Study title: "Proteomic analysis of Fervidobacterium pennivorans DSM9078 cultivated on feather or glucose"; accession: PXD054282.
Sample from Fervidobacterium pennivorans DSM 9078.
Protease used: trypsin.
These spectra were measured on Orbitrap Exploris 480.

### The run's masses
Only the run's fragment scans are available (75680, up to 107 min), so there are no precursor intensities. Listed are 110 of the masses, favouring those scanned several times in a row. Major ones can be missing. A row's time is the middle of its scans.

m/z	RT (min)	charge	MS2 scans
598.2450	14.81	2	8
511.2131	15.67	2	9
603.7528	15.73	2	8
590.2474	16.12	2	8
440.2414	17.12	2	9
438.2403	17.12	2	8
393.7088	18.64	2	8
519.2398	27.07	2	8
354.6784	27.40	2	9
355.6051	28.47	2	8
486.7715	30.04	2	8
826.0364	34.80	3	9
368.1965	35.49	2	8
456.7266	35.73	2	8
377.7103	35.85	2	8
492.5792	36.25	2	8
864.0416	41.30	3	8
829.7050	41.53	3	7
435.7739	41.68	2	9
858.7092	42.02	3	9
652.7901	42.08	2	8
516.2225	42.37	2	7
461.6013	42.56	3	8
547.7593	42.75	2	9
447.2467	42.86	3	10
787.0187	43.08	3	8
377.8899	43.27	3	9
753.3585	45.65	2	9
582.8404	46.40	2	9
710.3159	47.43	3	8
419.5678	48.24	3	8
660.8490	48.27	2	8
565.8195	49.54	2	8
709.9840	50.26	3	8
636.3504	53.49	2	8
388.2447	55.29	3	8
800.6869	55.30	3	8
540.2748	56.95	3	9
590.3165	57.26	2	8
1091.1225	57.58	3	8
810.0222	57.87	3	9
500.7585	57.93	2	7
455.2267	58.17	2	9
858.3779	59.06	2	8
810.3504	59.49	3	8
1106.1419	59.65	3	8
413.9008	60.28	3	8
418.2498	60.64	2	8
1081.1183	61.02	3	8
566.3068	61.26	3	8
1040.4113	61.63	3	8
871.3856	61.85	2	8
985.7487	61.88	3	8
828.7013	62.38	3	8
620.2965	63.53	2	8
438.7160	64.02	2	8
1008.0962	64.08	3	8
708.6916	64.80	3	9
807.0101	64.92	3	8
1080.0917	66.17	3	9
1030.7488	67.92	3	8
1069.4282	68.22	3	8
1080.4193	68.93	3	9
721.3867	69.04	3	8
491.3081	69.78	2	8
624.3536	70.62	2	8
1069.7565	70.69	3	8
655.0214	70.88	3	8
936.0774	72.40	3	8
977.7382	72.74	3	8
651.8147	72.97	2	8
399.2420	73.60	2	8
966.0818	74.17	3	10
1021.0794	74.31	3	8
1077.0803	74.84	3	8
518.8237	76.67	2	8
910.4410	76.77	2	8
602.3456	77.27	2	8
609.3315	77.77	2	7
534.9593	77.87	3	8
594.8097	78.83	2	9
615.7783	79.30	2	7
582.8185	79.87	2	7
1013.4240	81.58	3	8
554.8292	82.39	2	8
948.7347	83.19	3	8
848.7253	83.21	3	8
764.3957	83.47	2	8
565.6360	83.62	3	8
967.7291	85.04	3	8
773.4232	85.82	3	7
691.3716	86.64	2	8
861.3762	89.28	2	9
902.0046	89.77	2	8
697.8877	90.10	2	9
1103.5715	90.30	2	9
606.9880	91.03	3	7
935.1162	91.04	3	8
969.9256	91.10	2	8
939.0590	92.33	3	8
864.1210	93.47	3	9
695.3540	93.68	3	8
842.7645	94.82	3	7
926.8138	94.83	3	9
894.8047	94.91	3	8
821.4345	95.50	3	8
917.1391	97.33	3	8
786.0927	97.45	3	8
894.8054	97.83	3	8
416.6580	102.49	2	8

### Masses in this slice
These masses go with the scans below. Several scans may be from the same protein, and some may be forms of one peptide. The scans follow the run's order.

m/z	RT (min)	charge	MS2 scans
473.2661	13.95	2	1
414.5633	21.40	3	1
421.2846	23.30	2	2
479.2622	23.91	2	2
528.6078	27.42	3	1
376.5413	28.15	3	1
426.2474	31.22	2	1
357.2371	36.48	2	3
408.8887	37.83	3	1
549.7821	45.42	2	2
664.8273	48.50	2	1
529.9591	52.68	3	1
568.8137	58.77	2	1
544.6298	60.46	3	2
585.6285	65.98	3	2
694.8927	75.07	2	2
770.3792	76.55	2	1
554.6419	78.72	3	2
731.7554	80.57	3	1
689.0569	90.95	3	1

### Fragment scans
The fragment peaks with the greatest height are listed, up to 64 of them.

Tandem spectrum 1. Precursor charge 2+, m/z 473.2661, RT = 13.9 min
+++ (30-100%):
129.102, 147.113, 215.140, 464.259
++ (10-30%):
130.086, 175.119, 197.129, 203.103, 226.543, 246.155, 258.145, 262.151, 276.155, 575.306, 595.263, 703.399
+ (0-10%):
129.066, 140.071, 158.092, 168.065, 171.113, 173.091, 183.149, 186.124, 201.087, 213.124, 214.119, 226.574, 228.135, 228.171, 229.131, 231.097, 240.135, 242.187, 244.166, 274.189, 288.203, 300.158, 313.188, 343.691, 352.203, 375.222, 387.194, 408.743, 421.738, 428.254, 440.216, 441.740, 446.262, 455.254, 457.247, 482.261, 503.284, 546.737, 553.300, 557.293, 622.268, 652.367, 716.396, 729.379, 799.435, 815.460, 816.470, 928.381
Annotation: 147.113 -> y1 +K | 276.155 -> y2 +E | 375.222 -> y3 +V | 446.262 -> y4 +A | 575.306 -> y5 +E | 703.399 -> y6 +K | 352.203 -> y6^2 | 816.470 -> y7 +I | 408.743 -> y7^2 | 799.435 -> b7 | 129.102 -> y1-H2O | 130.086 -> y1-NH3 | 258.145 -> y2-H2O | 428.254 -> y4-H2O | 557.293 -> y5-H2O | 343.691 -> y6-NH3^2 | 482.261 -> b4-H2O | 553.300 -> b5-H2O | 652.367 -> b6-H2O | 215.140 -> a2 | 464.259 -> p-H2O^2 | 171.113 -> int(AV) | 173.091 -> int(EA-CO) | 201.087 -> int(EA) | 242.187 -> int(IK) | 300.158 -> int(EAV)
Likeliest peptide: EIKEAVEK
Chance of being right: 99%
From: Large ribosomal subunit protein uL23 (rplW, H9UD95)

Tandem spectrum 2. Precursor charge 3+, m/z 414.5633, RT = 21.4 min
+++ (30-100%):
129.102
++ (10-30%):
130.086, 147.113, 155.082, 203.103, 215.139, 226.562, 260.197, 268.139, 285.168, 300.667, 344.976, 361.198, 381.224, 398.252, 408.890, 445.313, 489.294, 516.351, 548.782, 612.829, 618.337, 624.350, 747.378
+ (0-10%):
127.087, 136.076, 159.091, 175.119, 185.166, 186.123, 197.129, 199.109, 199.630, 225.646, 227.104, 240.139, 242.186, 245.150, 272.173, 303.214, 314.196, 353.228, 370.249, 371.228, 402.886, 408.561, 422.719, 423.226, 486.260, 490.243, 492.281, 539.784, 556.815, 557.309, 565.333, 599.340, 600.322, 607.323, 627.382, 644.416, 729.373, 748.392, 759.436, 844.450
Annotation: 147.113 -> y1 +K | 303.214 -> y2 +R | 489.294 -> y3 +W | 245.150 -> y3^2 | 618.337 -> y4 +E | 747.378 -> y5 +E | 422.719 -> y6^2 +P | 557.309 -> y8^2 +RL | 285.168 -> b2 +QR | 398.252 -> b3 +L | 199.630 -> b3^2 | 624.350 -> b5 +PE | 129.102 -> y1-H2O | 130.086 -> y1-NH3 | 600.322 -> y4-H2O | 300.667 -> y4-H2O^2 | 729.373 -> y5-H2O | 268.139 -> b2-NH3 | 381.224 -> b3-NH3 | 607.323 -> b5-NH3 | 408.561 -> p-H2O^3 | 408.890 -> p-NH3^3 | 199.109 -> int(PE-CO) | 227.104 -> int(PE) | 159.091 -> W immonium
Likeliest peptide: QRLPEEWRK
Chance of being right: 99%
From: ATP-dependent protease ATPase subunit HslU (hslU, H9UA01)
Another precursor seems to contribute: LKELDQAGKLK (3+), giving 242.186 -> b2 | 260.197 -> y2 | 371.228 -> b3 | 445.313 -> y4 | 516.351 -> y5 | 599.340 -> b5 | 759.436 -> y7

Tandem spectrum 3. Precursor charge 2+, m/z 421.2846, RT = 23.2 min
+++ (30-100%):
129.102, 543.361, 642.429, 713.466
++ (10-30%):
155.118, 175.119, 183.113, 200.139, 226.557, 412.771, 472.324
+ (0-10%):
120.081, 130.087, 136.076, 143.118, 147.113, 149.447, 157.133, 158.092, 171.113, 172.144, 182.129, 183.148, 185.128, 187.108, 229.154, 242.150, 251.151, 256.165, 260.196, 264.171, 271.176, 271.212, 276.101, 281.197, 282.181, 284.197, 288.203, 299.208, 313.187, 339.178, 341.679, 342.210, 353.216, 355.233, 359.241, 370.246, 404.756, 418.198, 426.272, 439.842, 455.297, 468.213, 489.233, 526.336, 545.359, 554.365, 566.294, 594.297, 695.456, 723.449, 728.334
Annotation: 175.119 -> y1 +R | 288.203 -> y2 +I | 359.241 -> y3 +A | 472.324 -> y4 +I | 543.361 -> y5 +A | 642.429 -> y6 +V | 713.466 -> y7 +A | 200.139 -> b2 +KA | 299.208 -> b3 +V | 370.246 -> b4 +A | 554.365 -> b6 +IA | 158.092 -> y1-NH3 | 271.176 -> y2-NH3 | 342.210 -> y3-NH3 | 455.297 -> y4-NH3 | 526.336 -> y5-NH3 | 182.129 -> b2-H2O | 183.113 -> b2-NH3 | 281.197 -> b3-H2O | 282.181 -> b3-NH3 | 353.216 -> b4-NH3 | 172.144 -> a2 | 271.212 -> a3 | 412.771 -> p-NH3^2 | 143.118 -> int(AV-CO) | 157.133 -> int(AI-CO) | 171.113 -> int(AV) | 185.128 -> int(AI) | 242.150 -> int(AVA) | 256.165 -> int(AIA) | 284.197 -> int(VAI) | 355.233 -> int(AVAI)
Likeliest peptide: KAVAIAIR
Chance of being right: 99%
From: ATP-dependent protease ATPase subunit HslU (hslU, H9UA01)

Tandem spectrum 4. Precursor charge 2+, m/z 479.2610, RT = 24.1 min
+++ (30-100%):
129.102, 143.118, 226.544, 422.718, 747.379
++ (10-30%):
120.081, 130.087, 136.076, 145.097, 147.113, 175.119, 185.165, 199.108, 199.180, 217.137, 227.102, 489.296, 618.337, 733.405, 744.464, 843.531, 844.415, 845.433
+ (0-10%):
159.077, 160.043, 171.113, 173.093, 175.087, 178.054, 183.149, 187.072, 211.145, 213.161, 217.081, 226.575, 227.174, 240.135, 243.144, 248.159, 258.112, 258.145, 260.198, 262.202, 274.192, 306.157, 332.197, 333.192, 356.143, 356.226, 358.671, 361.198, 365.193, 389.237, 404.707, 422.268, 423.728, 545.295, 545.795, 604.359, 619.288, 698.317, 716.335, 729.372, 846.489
Against scan 2, this peptide measures about 284.16 Da lighter. Recurring here: that scan's y1, y3, y4, y5 and y6^2.
Annotation: 147.113 -> y1 +K | 489.296 -> y3 +WR | 618.337 -> y4 +E | 747.379 -> y5 +E | 422.718 -> y6^2 +P | 211.145 -> b2 +LP | 129.102 -> y1-H2O | 130.087 -> y1-NH3 | 729.372 -> y5-H2O | 183.149 -> a2 | 356.143 -> int(PEE)
Likeliest peptide: LPEEWRK
Chance of being right: 95%
From: ATP-dependent protease ATPase subunit HslU (hslU, H9UA01)

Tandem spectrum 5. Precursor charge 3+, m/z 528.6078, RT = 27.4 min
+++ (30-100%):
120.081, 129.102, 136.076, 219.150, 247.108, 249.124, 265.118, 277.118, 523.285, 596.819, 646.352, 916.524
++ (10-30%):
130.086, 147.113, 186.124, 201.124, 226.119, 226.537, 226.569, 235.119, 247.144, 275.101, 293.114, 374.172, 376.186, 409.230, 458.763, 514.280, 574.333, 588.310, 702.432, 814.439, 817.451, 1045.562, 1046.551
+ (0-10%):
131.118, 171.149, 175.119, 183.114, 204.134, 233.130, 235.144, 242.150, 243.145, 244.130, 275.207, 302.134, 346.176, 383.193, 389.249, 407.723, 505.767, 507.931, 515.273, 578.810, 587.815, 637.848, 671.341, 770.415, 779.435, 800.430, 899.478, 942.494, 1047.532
Annotation: 147.113 -> y1 +K | 275.207 -> y2 +K | 389.249 -> y3 +N | 574.333 -> y5 +NA | 702.432 -> y6 +K | 817.451 -> y7 +D | 409.230 -> y7^2 | 916.524 -> y8 +V | 458.763 -> y8^2 | 1045.562 -> y9 +E | 523.285 -> y9^2 | 596.819 -> y10^2 +F | 646.352 -> y11^2 +V | 293.114 -> b2 +EY | 129.102 -> y1-H2O | 130.086 -> y1-NH3 | 800.430 -> y7-NH3 | 514.280 -> y9-H2O^2 | 587.815 -> y10-H2O^2 | 588.310 -> y10-NH3^2 | 275.101 -> b2-H2O | 374.172 -> b3-H2O | 265.118 -> a2 | 219.150 -> int(VF-CO) | 243.145 -> int(KN) | 244.130 -> int(DK) | 247.144 -> int(VF) | 249.124 -> int(FE-CO) | 277.118 -> int(FE) | 376.186 -> int(VFE) | 120.081 -> F immonium | 136.076 -> Y immonium
Likeliest peptide: EYVFEVDKNANKK
Chance of being right: 99%
From: Large ribosomal subunit protein uL23 (rplW, H9UD95)

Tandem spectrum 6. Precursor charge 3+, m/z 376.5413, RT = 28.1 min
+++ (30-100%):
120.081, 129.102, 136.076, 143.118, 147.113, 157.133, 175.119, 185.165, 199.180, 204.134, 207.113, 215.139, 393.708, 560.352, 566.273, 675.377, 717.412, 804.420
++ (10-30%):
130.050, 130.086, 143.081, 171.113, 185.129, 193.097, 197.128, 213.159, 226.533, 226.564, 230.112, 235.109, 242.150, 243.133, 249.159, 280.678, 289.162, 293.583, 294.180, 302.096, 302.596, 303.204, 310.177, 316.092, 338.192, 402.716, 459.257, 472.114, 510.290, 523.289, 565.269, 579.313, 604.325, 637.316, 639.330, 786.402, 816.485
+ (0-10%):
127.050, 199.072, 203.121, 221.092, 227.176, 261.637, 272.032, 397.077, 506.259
Annotation: 147.113 -> y1 +K | 204.134 -> y2 +G | 303.204 -> y3 +V | 523.289 -> y5 +GY | 506.259 -> b4 | 129.102 -> y1-H2O | 130.086 -> y1-NH3 | 120.081 -> F immonium | 136.076 -> Y immonium
Likeliest peptide: KFTEVGYVGK
Chance of being right: 80%
From: ATP-dependent protease ATPase subunit HslU (hslU, H9UA01), if the peptide is right

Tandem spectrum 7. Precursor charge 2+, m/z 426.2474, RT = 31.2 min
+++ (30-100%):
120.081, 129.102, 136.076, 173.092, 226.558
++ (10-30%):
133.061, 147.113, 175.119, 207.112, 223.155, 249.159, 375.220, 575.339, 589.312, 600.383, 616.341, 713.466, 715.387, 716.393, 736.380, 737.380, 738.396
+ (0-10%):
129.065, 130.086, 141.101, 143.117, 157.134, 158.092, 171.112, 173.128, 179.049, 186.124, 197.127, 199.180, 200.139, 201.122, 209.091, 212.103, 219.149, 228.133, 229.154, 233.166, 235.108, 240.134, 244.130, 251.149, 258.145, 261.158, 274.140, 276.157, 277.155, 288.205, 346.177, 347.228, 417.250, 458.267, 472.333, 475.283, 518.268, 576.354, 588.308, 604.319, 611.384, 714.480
Annotation: 147.113 -> y1 +K | 276.157 -> y2 +E | 375.220 -> y3 +V | 575.339 -> y5 +TV | 738.396 -> y6 +Y | 277.155 -> b2 +LY | 129.102 -> y1-H2O | 130.086 -> y1-NH3 | 258.145 -> y2-H2O | 249.159 -> a2 | 417.250 -> p-H2O^2 | 136.076 -> Y immonium
Likeliest peptide: LYTVVEK
Chance of being right: 65%
From: ATP-dependent protease ATPase subunit HslU (hslU, H9UA01), if the peptide is right

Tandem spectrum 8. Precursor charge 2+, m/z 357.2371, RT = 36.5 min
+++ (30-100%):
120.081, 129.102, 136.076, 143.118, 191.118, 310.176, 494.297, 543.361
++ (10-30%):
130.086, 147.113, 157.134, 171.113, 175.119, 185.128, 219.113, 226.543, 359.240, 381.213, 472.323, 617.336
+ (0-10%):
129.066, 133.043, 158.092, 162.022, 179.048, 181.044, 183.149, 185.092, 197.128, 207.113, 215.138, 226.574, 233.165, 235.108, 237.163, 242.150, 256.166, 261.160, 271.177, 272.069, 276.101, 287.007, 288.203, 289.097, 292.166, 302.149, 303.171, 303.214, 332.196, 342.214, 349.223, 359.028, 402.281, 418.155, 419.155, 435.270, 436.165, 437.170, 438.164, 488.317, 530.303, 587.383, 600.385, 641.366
Against scan 3, the neutral mass is about 128.10 Da lighter. The peaks in common include that scan's y1, y2, y3, y4 and y5. Moved by the same mass: that scan's b3 to 171.113 (b2 here), b4 to 242.150 (b3 here).
Annotation: 175.119 -> y1 +R | 288.203 -> y2 +I | 359.240 -> y3 +A | 472.323 -> y4 +I | 543.361 -> y5 +A | 171.113 -> b2 +AV | 242.150 -> b3 +A | 158.092 -> y1-NH3 | 271.177 -> y2-NH3 | 342.214 -> y3-NH3 | 143.118 -> a2 | 256.166 -> int(AIA)
Likeliest peptide: AVAIAIR
Chance of being right: 98%
From: ATP-dependent protease ATPase subunit HslU (hslU, H9UA01)

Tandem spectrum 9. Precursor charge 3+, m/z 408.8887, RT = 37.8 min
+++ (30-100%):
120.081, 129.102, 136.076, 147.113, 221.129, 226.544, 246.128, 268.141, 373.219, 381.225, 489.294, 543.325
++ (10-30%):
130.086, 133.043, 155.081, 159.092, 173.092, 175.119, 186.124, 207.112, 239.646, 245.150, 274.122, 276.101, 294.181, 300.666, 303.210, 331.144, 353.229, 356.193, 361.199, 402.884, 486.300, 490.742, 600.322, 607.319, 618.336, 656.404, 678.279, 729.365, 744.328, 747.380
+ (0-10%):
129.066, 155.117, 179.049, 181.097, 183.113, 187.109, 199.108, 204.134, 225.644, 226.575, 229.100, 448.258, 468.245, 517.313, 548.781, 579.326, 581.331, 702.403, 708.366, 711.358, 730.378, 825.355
Against scan 2, this peptide measures about 17.02 Da lighter. Shared peaks include scan 2's y1, y3, y3^2, y4 and y5. Shifted by that mass: that scan's b2 to 268.141, b3 to 381.225, b5 to 607.319.
Annotation: 147.113 -> y1 +K | 489.294 -> y3 +WR | 245.150 -> y3^2 | 618.336 -> y4 +E | 747.380 -> y5 +E | 268.141 -> b2 +(pyro)-QR | 381.225 -> b3 +L | 607.319 -> b5 +PE | 129.102 -> y1-H2O | 130.086 -> y1-NH3 | 600.322 -> y4-H2O | 300.666 -> y4-H2O^2 | 729.365 -> y5-H2O | 353.229 -> a3 | 579.326 -> a5 | 402.884 -> p-H2O^3 | 159.092 -> W immonium
Likeliest peptide: (pyro)-QRLPEEWRK
Chance of being right: 99%
From: ATP-dependent protease ATPase subunit HslU (hslU, H9UA01)

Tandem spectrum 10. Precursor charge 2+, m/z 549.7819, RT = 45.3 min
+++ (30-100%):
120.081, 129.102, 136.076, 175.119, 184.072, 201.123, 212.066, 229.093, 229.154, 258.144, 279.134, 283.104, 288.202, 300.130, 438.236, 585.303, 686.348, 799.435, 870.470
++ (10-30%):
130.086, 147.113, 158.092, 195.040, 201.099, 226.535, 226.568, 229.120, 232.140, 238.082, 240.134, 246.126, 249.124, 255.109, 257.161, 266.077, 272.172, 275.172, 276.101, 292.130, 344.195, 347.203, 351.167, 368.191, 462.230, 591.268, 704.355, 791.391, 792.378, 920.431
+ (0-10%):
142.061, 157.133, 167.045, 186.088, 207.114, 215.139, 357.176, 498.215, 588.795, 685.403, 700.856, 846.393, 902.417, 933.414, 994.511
Annotation: 147.113 -> y1 +K | 275.172 -> y2 +Q | 438.236 -> y3 +Y | 585.303 -> y4 +F | 686.348 -> y5 +T | 799.435 -> y6 +L | 870.470 -> y7 +A | 229.093 -> b2 +NN | 300.130 -> b3 +A | 129.102 -> y1-H2O | 130.086 -> y1-NH3 | 257.161 -> y2-H2O | 258.144 -> y2-NH3 | 212.066 -> b2-NH3 | 283.104 -> b3-NH3 | 201.099 -> a2 | 158.092 -> int(NA-CO) | 186.088 -> int(NA) | 215.139 -> int(LT) | 249.124 -> int(TF) | 292.130 -> int(YQ) | 120.081 -> F immonium | 136.076 -> Y immonium
Likeliest peptide: NNALTFYQK
Chance of being right: 99%
From: DUF3352 domain-containing protein (Ferpe_0978, H9UC45)

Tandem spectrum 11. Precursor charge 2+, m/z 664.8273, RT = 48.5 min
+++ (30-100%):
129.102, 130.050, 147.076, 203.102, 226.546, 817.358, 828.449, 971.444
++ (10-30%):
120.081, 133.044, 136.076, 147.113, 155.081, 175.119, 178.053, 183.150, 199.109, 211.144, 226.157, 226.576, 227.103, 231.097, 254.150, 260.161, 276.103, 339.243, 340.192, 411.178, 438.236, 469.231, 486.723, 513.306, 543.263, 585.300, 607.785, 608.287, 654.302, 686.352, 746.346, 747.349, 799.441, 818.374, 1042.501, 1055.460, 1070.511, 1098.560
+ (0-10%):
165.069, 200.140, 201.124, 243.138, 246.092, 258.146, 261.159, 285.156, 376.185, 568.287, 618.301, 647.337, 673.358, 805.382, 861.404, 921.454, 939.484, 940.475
Against scan 10, this peptide measures about 230.09 Da heavier. Shared peaks include scan 10's y1, y3, y4, y5 and y6.
Annotation: 147.113 -> y1 +K | 438.236 -> y3 +YQ | 585.300 -> y4 +F | 686.352 -> y5 +T | 799.441 -> y6 +L | 1098.560 -> y9 +NNA | 231.097 -> b2 +TE | 129.102 -> y1-H2O | 258.146 -> y2-NH3 | 203.102 -> a2 | 120.081 -> F immonium | 136.076 -> Y immonium
Likeliest peptide: TENNALTFYQK
Chance of being right: 99%
From: DUF3352 domain-containing protein (Ferpe_0978, H9UC45)

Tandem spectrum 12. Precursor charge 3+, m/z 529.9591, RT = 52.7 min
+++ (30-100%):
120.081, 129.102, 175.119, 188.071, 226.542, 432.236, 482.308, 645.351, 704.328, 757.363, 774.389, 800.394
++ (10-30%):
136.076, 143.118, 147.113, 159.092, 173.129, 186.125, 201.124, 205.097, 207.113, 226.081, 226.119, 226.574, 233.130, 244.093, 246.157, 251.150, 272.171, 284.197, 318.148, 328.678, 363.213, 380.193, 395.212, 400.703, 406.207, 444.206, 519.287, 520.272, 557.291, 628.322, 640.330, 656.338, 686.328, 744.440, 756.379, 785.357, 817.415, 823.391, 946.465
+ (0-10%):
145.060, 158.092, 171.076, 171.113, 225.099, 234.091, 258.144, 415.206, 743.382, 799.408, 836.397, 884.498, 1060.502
Annotation: none
Likeliest peptide: no reliable match
Some peaks fit a peptide that may have been co-isolated: M(ox)LKEEGIENVWAR (3+), giving 175.119 -> y1 | 246.157 -> y2 | 432.236 -> y3 | 645.351 -> y5 | 704.328 -> b6 | 774.389 -> y6 | 817.415 -> b7 | 1060.502 -> b9

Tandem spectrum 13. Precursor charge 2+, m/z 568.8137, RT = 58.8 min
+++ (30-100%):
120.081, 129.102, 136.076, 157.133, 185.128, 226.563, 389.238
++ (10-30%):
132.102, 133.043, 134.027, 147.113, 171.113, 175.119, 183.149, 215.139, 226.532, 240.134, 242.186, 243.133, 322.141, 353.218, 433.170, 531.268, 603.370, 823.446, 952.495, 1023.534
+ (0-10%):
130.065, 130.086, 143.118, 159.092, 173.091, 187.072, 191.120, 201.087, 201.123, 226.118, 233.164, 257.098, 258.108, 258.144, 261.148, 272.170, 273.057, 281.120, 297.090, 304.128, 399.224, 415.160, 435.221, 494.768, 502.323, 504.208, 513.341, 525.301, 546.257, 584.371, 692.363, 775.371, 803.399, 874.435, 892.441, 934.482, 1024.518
Annotation: 132.102 -> y1 +L | 261.148 -> y2 +E | 389.238 -> y3 +K | 502.323 -> y4 +I | 603.370 -> y5 +T | 823.446 -> y7 +GY | 952.495 -> y8 +E | 1023.534 -> y9 +A | 185.128 -> b2 +LA | 243.133 -> y2-H2O | 934.482 -> y8-H2O | 157.133 -> a2 | 258.108 -> int(AEG) | 304.128 -> int(GYT-H2O) | 322.141 -> int(GYT) | 435.221 -> int(GYTI) | 136.076 -> Y immonium
Likeliest peptide: LAEGYTIKEL
Chance of being right: 99%
From: Large ribosomal subunit protein uL23 (rplW, H9UD95)

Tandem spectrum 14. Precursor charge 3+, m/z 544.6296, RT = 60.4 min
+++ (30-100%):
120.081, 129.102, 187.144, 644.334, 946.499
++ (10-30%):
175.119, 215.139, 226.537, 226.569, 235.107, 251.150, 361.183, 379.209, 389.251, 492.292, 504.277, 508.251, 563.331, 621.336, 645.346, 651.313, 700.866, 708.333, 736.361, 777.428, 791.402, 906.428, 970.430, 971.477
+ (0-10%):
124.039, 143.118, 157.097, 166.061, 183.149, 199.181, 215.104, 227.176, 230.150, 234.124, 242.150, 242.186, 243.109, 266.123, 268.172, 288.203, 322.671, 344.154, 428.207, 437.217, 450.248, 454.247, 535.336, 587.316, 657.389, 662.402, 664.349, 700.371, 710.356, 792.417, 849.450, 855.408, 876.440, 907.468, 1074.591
Annotation: 175.119 -> y1 +R | 361.183 -> y3 +AD | 508.251 -> y4 +F | 621.336 -> y5 +I | 736.361 -> y6 +D | 849.450 -> y7 +I | 946.499 -> y8 +P | 1074.591 -> y9 +K | 645.346 -> y11^2 +NT | 215.139 -> b2 +TL | 344.154 -> y3-NH3 | 700.371 -> y12-H2O^2 | 700.866 -> y12-NH3^2 | 187.144 -> a2 | 230.150 -> int(TK) | 242.150 -> int(LQ) | 243.109 -> int(QN) | 120.081 -> F immonium
Likeliest peptide: TLQNTKPIDIFADR
Chance of being right: 99%
From: DUF3352 domain-containing protein (Ferpe_0978, H9UC45)
Another precursor seems to contribute: IHQLAVDFGM(ox)DTLR (3+), giving 251.150 -> b2 | 288.203 -> y2 | 379.209 -> b3 | 389.251 -> y3 | 492.292 -> b4 | 504.277 -> y4 | 563.331 -> b5 | 651.313 -> y5 | 662.402 -> b6 | 708.333 -> y6 | 777.428 -> b7 | 855.408 -> y7 | 970.430 -> y8

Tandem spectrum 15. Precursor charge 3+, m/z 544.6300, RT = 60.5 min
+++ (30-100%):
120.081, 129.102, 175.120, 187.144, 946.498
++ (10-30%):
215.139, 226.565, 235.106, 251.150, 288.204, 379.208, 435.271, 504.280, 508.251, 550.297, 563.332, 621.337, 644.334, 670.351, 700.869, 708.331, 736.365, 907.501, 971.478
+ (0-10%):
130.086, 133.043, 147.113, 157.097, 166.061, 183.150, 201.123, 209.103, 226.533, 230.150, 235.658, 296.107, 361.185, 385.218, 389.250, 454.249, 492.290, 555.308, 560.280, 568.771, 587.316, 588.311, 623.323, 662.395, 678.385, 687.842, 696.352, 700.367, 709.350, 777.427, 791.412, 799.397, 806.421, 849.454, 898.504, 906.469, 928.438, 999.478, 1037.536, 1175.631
Same precursor as scan 14 and at about the same time. Shared peaks include that scan's b2, y1, y3, y4, y5, y6, y7 and y8.
Annotation: 175.120 -> y1 +R | 361.185 -> y3 +AD | 508.251 -> y4 +F | 621.337 -> y5 +I | 736.365 -> y6 +D | 849.454 -> y7 +I | 946.498 -> y8 +P | 1175.631 -> y10 +TK | 215.139 -> b2 +TL | 700.367 -> y12-H2O^2 | 700.869 -> y12-NH3^2 | 187.144 -> a2 | 120.081 -> F immonium
Likeliest peptide: TLQNTKPIDIFADR
Chance of being right: 99%
From: DUF3352 domain-containing protein (Ferpe_0978, H9UC45)
Another precursor seems to contribute: IHQLAVDFGM(ox)DTLR (3+), giving 251.150 -> b2 | 288.204 -> y2 | 379.208 -> b3 | 389.250 -> y3 | 492.290 -> b4 | 504.280 -> y4 | 563.332 -> b5 | 662.395 -> b6 | 777.427 -> b7

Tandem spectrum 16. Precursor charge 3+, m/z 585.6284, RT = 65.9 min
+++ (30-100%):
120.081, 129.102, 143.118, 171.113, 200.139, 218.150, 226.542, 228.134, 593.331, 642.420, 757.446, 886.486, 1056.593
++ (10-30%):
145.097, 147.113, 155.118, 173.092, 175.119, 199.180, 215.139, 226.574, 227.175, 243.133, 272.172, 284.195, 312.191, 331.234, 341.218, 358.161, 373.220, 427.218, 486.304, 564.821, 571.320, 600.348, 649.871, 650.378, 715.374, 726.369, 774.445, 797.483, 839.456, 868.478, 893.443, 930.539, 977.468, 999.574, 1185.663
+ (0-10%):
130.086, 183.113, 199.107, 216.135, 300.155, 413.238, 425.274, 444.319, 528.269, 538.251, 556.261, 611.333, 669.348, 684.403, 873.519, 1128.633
Annotation: 175.119 -> y1 +R | 272.172 -> y2 +P | 373.220 -> y3 +T | 486.304 -> y4 +L | 600.348 -> y5 +N | 715.374 -> y6 +D | 977.468 -> y8 +DF | 216.135 -> b2 +SK | 893.443 -> b8 | 199.107 -> b2-NH3 | 120.081 -> F immonium
Likeliest peptide: SKFSNLTDFDNLTPR
Chance of being right: 90%
From: ATP-dependent protease ATPase subunit HslU (hslU, H9UA01)
Another precursor seems to contribute: LGLEDPTIIAK (2+), giving 147.113 -> y1 | 171.113 -> b2 | 218.150 -> y2 | 284.195 -> b3 | 331.234 -> y3 | 413.238 -> b4 | 444.319 -> y4 | 528.269 -> b5 | 642.420 -> y6 | 726.369 -> b7 | 757.446 -> y7 | 839.456 -> b8 | 886.486 -> y8 | 999.574 -> y9 | 1056.593 -> y10

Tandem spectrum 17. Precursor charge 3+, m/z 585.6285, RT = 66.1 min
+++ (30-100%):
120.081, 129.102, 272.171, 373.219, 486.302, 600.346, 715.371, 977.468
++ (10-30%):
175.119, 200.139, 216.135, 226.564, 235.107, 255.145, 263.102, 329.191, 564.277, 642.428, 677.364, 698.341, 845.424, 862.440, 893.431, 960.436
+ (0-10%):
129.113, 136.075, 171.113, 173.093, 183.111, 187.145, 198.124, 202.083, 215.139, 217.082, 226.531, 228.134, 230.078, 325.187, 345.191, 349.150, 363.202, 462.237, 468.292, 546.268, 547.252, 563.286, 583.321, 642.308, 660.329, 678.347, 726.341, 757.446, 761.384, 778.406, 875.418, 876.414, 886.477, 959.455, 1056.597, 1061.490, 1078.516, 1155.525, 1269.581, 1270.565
Same precursor as scan 16 and at about the same time. The peaks in common include scan 16's b8, y1, y2, y3, y4, y5, y6 and y8.
Annotation: 175.119 -> y1 +R | 272.171 -> y2 +P | 373.219 -> y3 +T | 486.302 -> y4 +L | 600.346 -> y5 +N | 715.371 -> y6 +D | 862.440 -> y7 +F | 977.468 -> y8 +D | 1078.516 -> y9 +T | 216.135 -> b2 +SK | 363.202 -> b3 +F | 564.277 -> b5 +SN | 677.364 -> b6 +L | 778.406 -> b7 +T | 893.431 -> b8 +D | 1155.525 -> b10 +FD | 1269.581 -> b11 +N | 255.145 -> y2-NH3 | 468.292 -> y4-H2O | 583.321 -> y5-NH3 | 698.341 -> y6-NH3 | 959.455 -> y8-H2O | 960.436 -> y8-NH3 | 1061.490 -> y9-NH3 | 198.124 -> b2-H2O | 345.191 -> b3-H2O | 546.268 -> b5-H2O | 547.252 -> b5-NH3 | 660.329 -> b6-NH3 | 761.384 -> b7-NH3 | 875.418 -> b8-H2O | 876.414 -> b8-NH3 | 187.145 -> int(LT-CO) | 200.139 -> int(NL-CO) | 202.083 -> int(SN) | 215.139 -> int(LT) | 217.082 -> int(TD) | 228.134 -> int(NL) | 230.078 -> int(DN) | 235.107 -> int(FS) | 263.102 -> int(DF) | 349.150 -> int(FSN) | 462.237 -> int(FSNL) | 120.081 -> F immonium | 129.113 -> R immonium
Likeliest peptide: SKFSNLTDFDNLTPR
Chance of being right: 90%
Lower-ranked matches: KSFSNLTDFDNLTPR (5%)
The order of two neighbouring residues is in doubt.
From: ATP-dependent protease ATPase subunit HslU (hslU, H9UA01)

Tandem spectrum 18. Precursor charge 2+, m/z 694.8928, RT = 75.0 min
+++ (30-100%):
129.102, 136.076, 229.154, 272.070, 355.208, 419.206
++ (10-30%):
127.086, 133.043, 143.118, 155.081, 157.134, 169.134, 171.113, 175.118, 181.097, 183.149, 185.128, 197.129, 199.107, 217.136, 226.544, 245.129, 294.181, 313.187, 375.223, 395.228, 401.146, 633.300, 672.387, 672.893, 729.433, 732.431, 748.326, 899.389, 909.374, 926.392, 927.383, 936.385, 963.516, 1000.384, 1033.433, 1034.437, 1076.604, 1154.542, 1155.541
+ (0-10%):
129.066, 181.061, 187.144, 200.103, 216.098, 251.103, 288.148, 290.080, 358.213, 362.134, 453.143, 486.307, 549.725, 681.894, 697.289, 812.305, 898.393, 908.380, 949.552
Annotation: 375.223 -> y3 +KVE | 732.431 -> y6 +PFL | 963.516 -> y9 +SGS | 1076.604 -> y10 +L | 185.128 -> b2 +LA | 313.187 -> b3 +Q | 157.134 -> a2
Likeliest peptide: LAQLSGSPFLKVE
Chance of being right: 75%
From: ATP-dependent protease ATPase subunit HslU (hslU, H9UA01), if the peptide is right

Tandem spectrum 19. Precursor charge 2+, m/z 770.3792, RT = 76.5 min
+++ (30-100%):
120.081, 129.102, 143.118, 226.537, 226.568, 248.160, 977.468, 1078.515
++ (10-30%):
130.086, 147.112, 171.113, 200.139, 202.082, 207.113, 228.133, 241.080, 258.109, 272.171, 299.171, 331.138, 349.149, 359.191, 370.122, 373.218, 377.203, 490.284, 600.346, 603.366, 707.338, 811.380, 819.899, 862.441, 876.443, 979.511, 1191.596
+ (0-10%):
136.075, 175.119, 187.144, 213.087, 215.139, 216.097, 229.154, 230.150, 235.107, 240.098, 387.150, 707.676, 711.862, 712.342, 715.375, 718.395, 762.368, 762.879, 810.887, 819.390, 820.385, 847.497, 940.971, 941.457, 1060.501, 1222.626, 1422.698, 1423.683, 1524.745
Compared with scan 16, this peptide measures about 215.12 Da lighter. Recurring here: that scan's y1, y2, y3, y5, y6 and y8.
Annotation: 175.119 -> y1 +R | 272.171 -> y2 +P | 373.218 -> y3 +T | 600.346 -> y5 +NL | 715.375 -> y6 +D | 862.441 -> y7 +F | 977.468 -> y8 +D | 1078.515 -> y9 +T | 1191.596 -> y10 +L | 235.107 -> b2 +FS | 349.149 -> b3 +N | 1060.501 -> y9-H2O | 331.138 -> b3-H2O | 207.113 -> a2 | 120.081 -> F immonium
Likeliest peptide: FSNLTDFDNLTPR
Chance of being right: 99%
From: ATP-dependent protease ATPase subunit HslU (hslU, H9UA01)

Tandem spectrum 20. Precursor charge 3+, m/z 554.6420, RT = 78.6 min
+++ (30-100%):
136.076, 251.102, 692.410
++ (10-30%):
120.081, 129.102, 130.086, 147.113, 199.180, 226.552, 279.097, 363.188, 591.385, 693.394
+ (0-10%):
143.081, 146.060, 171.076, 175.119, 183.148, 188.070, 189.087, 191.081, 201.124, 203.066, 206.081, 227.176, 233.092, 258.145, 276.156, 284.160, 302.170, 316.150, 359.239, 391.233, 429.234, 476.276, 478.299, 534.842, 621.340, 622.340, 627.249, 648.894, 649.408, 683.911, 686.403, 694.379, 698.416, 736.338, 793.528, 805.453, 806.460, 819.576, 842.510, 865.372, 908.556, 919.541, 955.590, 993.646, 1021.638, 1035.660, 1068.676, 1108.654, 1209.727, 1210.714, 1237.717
Annotation: 147.113 -> y1 +K | 276.156 -> y2 +E | 363.188 -> y3 +S | 476.276 -> y4 +I | 686.403 -> y6 +PI | 842.510 -> y7 +R | 955.590 -> y8 +I | 478.299 -> y8^2 | 1068.676 -> y9 +I | 534.842 -> y9^2 | 591.385 -> y10^2 +I | 648.894 -> y11^2 +D | 692.410 -> y12^2 +S | 279.097 -> b2 +DY | 129.102 -> y1-H2O | 130.086 -> y1-NH3 | 258.145 -> y2-H2O | 251.102 -> a2 | 199.180 -> int(II-CO) | 201.124 -> int(IS) | 203.066 -> int(SD) | 227.176 -> int(II) | 316.150 -> int(SDI) | 429.234 -> int(SDII) | 136.076 -> Y immonium
Likeliest peptide: DYSDIIIRPIISEK
Chance of being right: 99%
From: Large ribosomal subunit protein uL23 (rplW, H9UD95)

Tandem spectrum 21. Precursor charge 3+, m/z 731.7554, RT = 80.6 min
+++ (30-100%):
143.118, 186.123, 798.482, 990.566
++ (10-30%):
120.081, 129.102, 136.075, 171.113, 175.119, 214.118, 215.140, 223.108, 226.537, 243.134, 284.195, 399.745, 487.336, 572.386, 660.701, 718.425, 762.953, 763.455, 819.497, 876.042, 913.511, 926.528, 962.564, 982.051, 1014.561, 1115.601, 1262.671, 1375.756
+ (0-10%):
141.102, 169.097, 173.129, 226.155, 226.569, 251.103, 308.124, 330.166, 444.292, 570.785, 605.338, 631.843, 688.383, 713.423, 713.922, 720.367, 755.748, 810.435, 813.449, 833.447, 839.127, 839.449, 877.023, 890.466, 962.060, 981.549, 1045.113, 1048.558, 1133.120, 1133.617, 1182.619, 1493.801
Annotation: 487.336 -> y4 | 713.423 -> y12^2 | 762.953 -> y13^2 +V | 819.497 -> y14^2 +L | 876.042 -> y15^2 +L | 962.060 -> y17^2 +GD | 990.566 -> y18^2 +G | 214.118 -> b2 +NV | 1014.561 -> b10 | 129.102 -> y1-H2O | 982.051 -> y18-NH3^2 | 186.123 -> a2 | 120.081 -> F immonium | 713.922 -> y12^2 13C | 763.455 -> y13^2 13C | 962.564 -> y17^2 13C
Likeliest peptide: NVGGDLLVFVNRPIPDALRK
Chance of being right: 90%
From: DUF3352 domain-containing protein (Ferpe_0978, H9UC45)

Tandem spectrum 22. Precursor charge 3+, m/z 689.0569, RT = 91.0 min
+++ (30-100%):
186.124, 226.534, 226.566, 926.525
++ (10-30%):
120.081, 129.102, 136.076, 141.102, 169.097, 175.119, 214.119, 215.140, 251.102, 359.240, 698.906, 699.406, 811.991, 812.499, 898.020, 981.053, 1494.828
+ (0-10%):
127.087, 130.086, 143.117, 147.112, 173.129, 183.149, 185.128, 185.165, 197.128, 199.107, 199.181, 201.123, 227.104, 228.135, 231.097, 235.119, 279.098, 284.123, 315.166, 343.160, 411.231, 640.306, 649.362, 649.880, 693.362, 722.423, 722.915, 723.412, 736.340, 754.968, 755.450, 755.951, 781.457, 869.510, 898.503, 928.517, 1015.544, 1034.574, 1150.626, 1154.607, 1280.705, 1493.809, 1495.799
Compared with scan 21, the neutral mass is about 128.10 Da lighter. Recurring here: scan 21's b2. Shifted by that mass, divided by the ion's charge: scan 21's y4 to 359.240 (y3 here), y13^2 to 698.906 (y12^2 here), y14^2 to 755.450 (y13^2 here), y15^2 to 811.991 (y14^2 here), y17^2 to 898.020 (y16^2 here).
Annotation: 175.119 -> y1 +R | 359.240 -> y3 +AL | 781.457 -> y7 | 698.906 -> y12^2 | 755.450 -> y13^2 +L | 811.991 -> y14^2 +L | 869.510 -> y15^2 +D | 898.020 -> y16^2 +G | 926.525 -> y17^2 +G | 214.119 -> b2 +NV | 1494.828 -> b14 | 1034.574 -> y9-NH3 | 1280.705 -> y11-NH3 | 186.124 -> a2 | 185.128 -> int(AL) | 284.123 -> int(PDA) | 343.160 -> int(GGDL) | 120.081 -> F immonium | 699.406 -> y12^2 13C | 755.951 -> y13^2 13C | 812.499 -> y14^2 13C
Likeliest peptide: NVGGDLLVFVNRPIPDALR
Chance of being right: 99%
From: DUF3352 domain-containing protein (Ferpe_0978, H9UC45)

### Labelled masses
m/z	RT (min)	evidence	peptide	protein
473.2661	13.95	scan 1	EIKEAVEK	rplW
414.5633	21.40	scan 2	QRLPEEWRK	hslU
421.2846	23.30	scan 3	KAVAIAIR	hslU
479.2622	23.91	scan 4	LPEEWRK	hslU
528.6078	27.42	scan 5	EYVFEVDKNANKK	rplW
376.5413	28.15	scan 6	KFTEVGYVGK (uncertain)	hslU, if the peptide is right
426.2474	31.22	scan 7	LYTVVEK (uncertain)	hslU, if the peptide is right
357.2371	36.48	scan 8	AVAIAIR	hslU
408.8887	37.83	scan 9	(pyro)-QRLPEEWRK	hslU
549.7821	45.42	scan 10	NNALTFYQK	DUF3352 domain-containing protein (H9UC45)
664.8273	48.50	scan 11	TENNALTFYQK	DUF3352 domain-containing protein (H9UC45)
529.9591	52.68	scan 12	unlabelled	-
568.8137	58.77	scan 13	LAEGYTIKEL	rplW
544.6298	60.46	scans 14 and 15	TLQNTKPIDIFADR	DUF3352 domain-containing protein (H9UC45)
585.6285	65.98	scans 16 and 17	SKFSNLTDFDNLTPR	hslU
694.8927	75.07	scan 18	LAQLSGSPFLKVE (uncertain)	hslU, if the peptide is right
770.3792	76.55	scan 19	FSNLTDFDNLTPR	hslU
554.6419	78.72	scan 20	DYSDIIIRPIISEK	rplW
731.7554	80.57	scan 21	NVGGDLLVFVNRPIPDALRK	DUF3352 domain-containing protein (H9UC45)
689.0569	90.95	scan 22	NVGGDLLVFVNRPIPDALR	DUF3352 domain-containing protein (H9UC45)

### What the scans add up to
- Scans 1, 5, 13 and 20: 4 peptides of Large ribosomal subunit protein uL23 (rplW, H9UD95). These scans cover residues 4-17, 26-46 and 89-98 of its 100 residues.
- Scans 2, 3, 4, 8, 9, 16, 17 and 19: 6 peptides of ATP-dependent protease ATPase subunit HslU (hslU, H9UA01). These scans cover residues 2-16, 34-41 and 47-55 of its 466 residues. Scans 6, 7 and 18 may belong here too.
- Scans 10, 11, 14, 15, 21 and 22: 5 peptides of DUF3352 domain-containing protein (Ferpe_0978, H9UC45). These scans cover residues 184-194 and 208-241 of its 412 residues.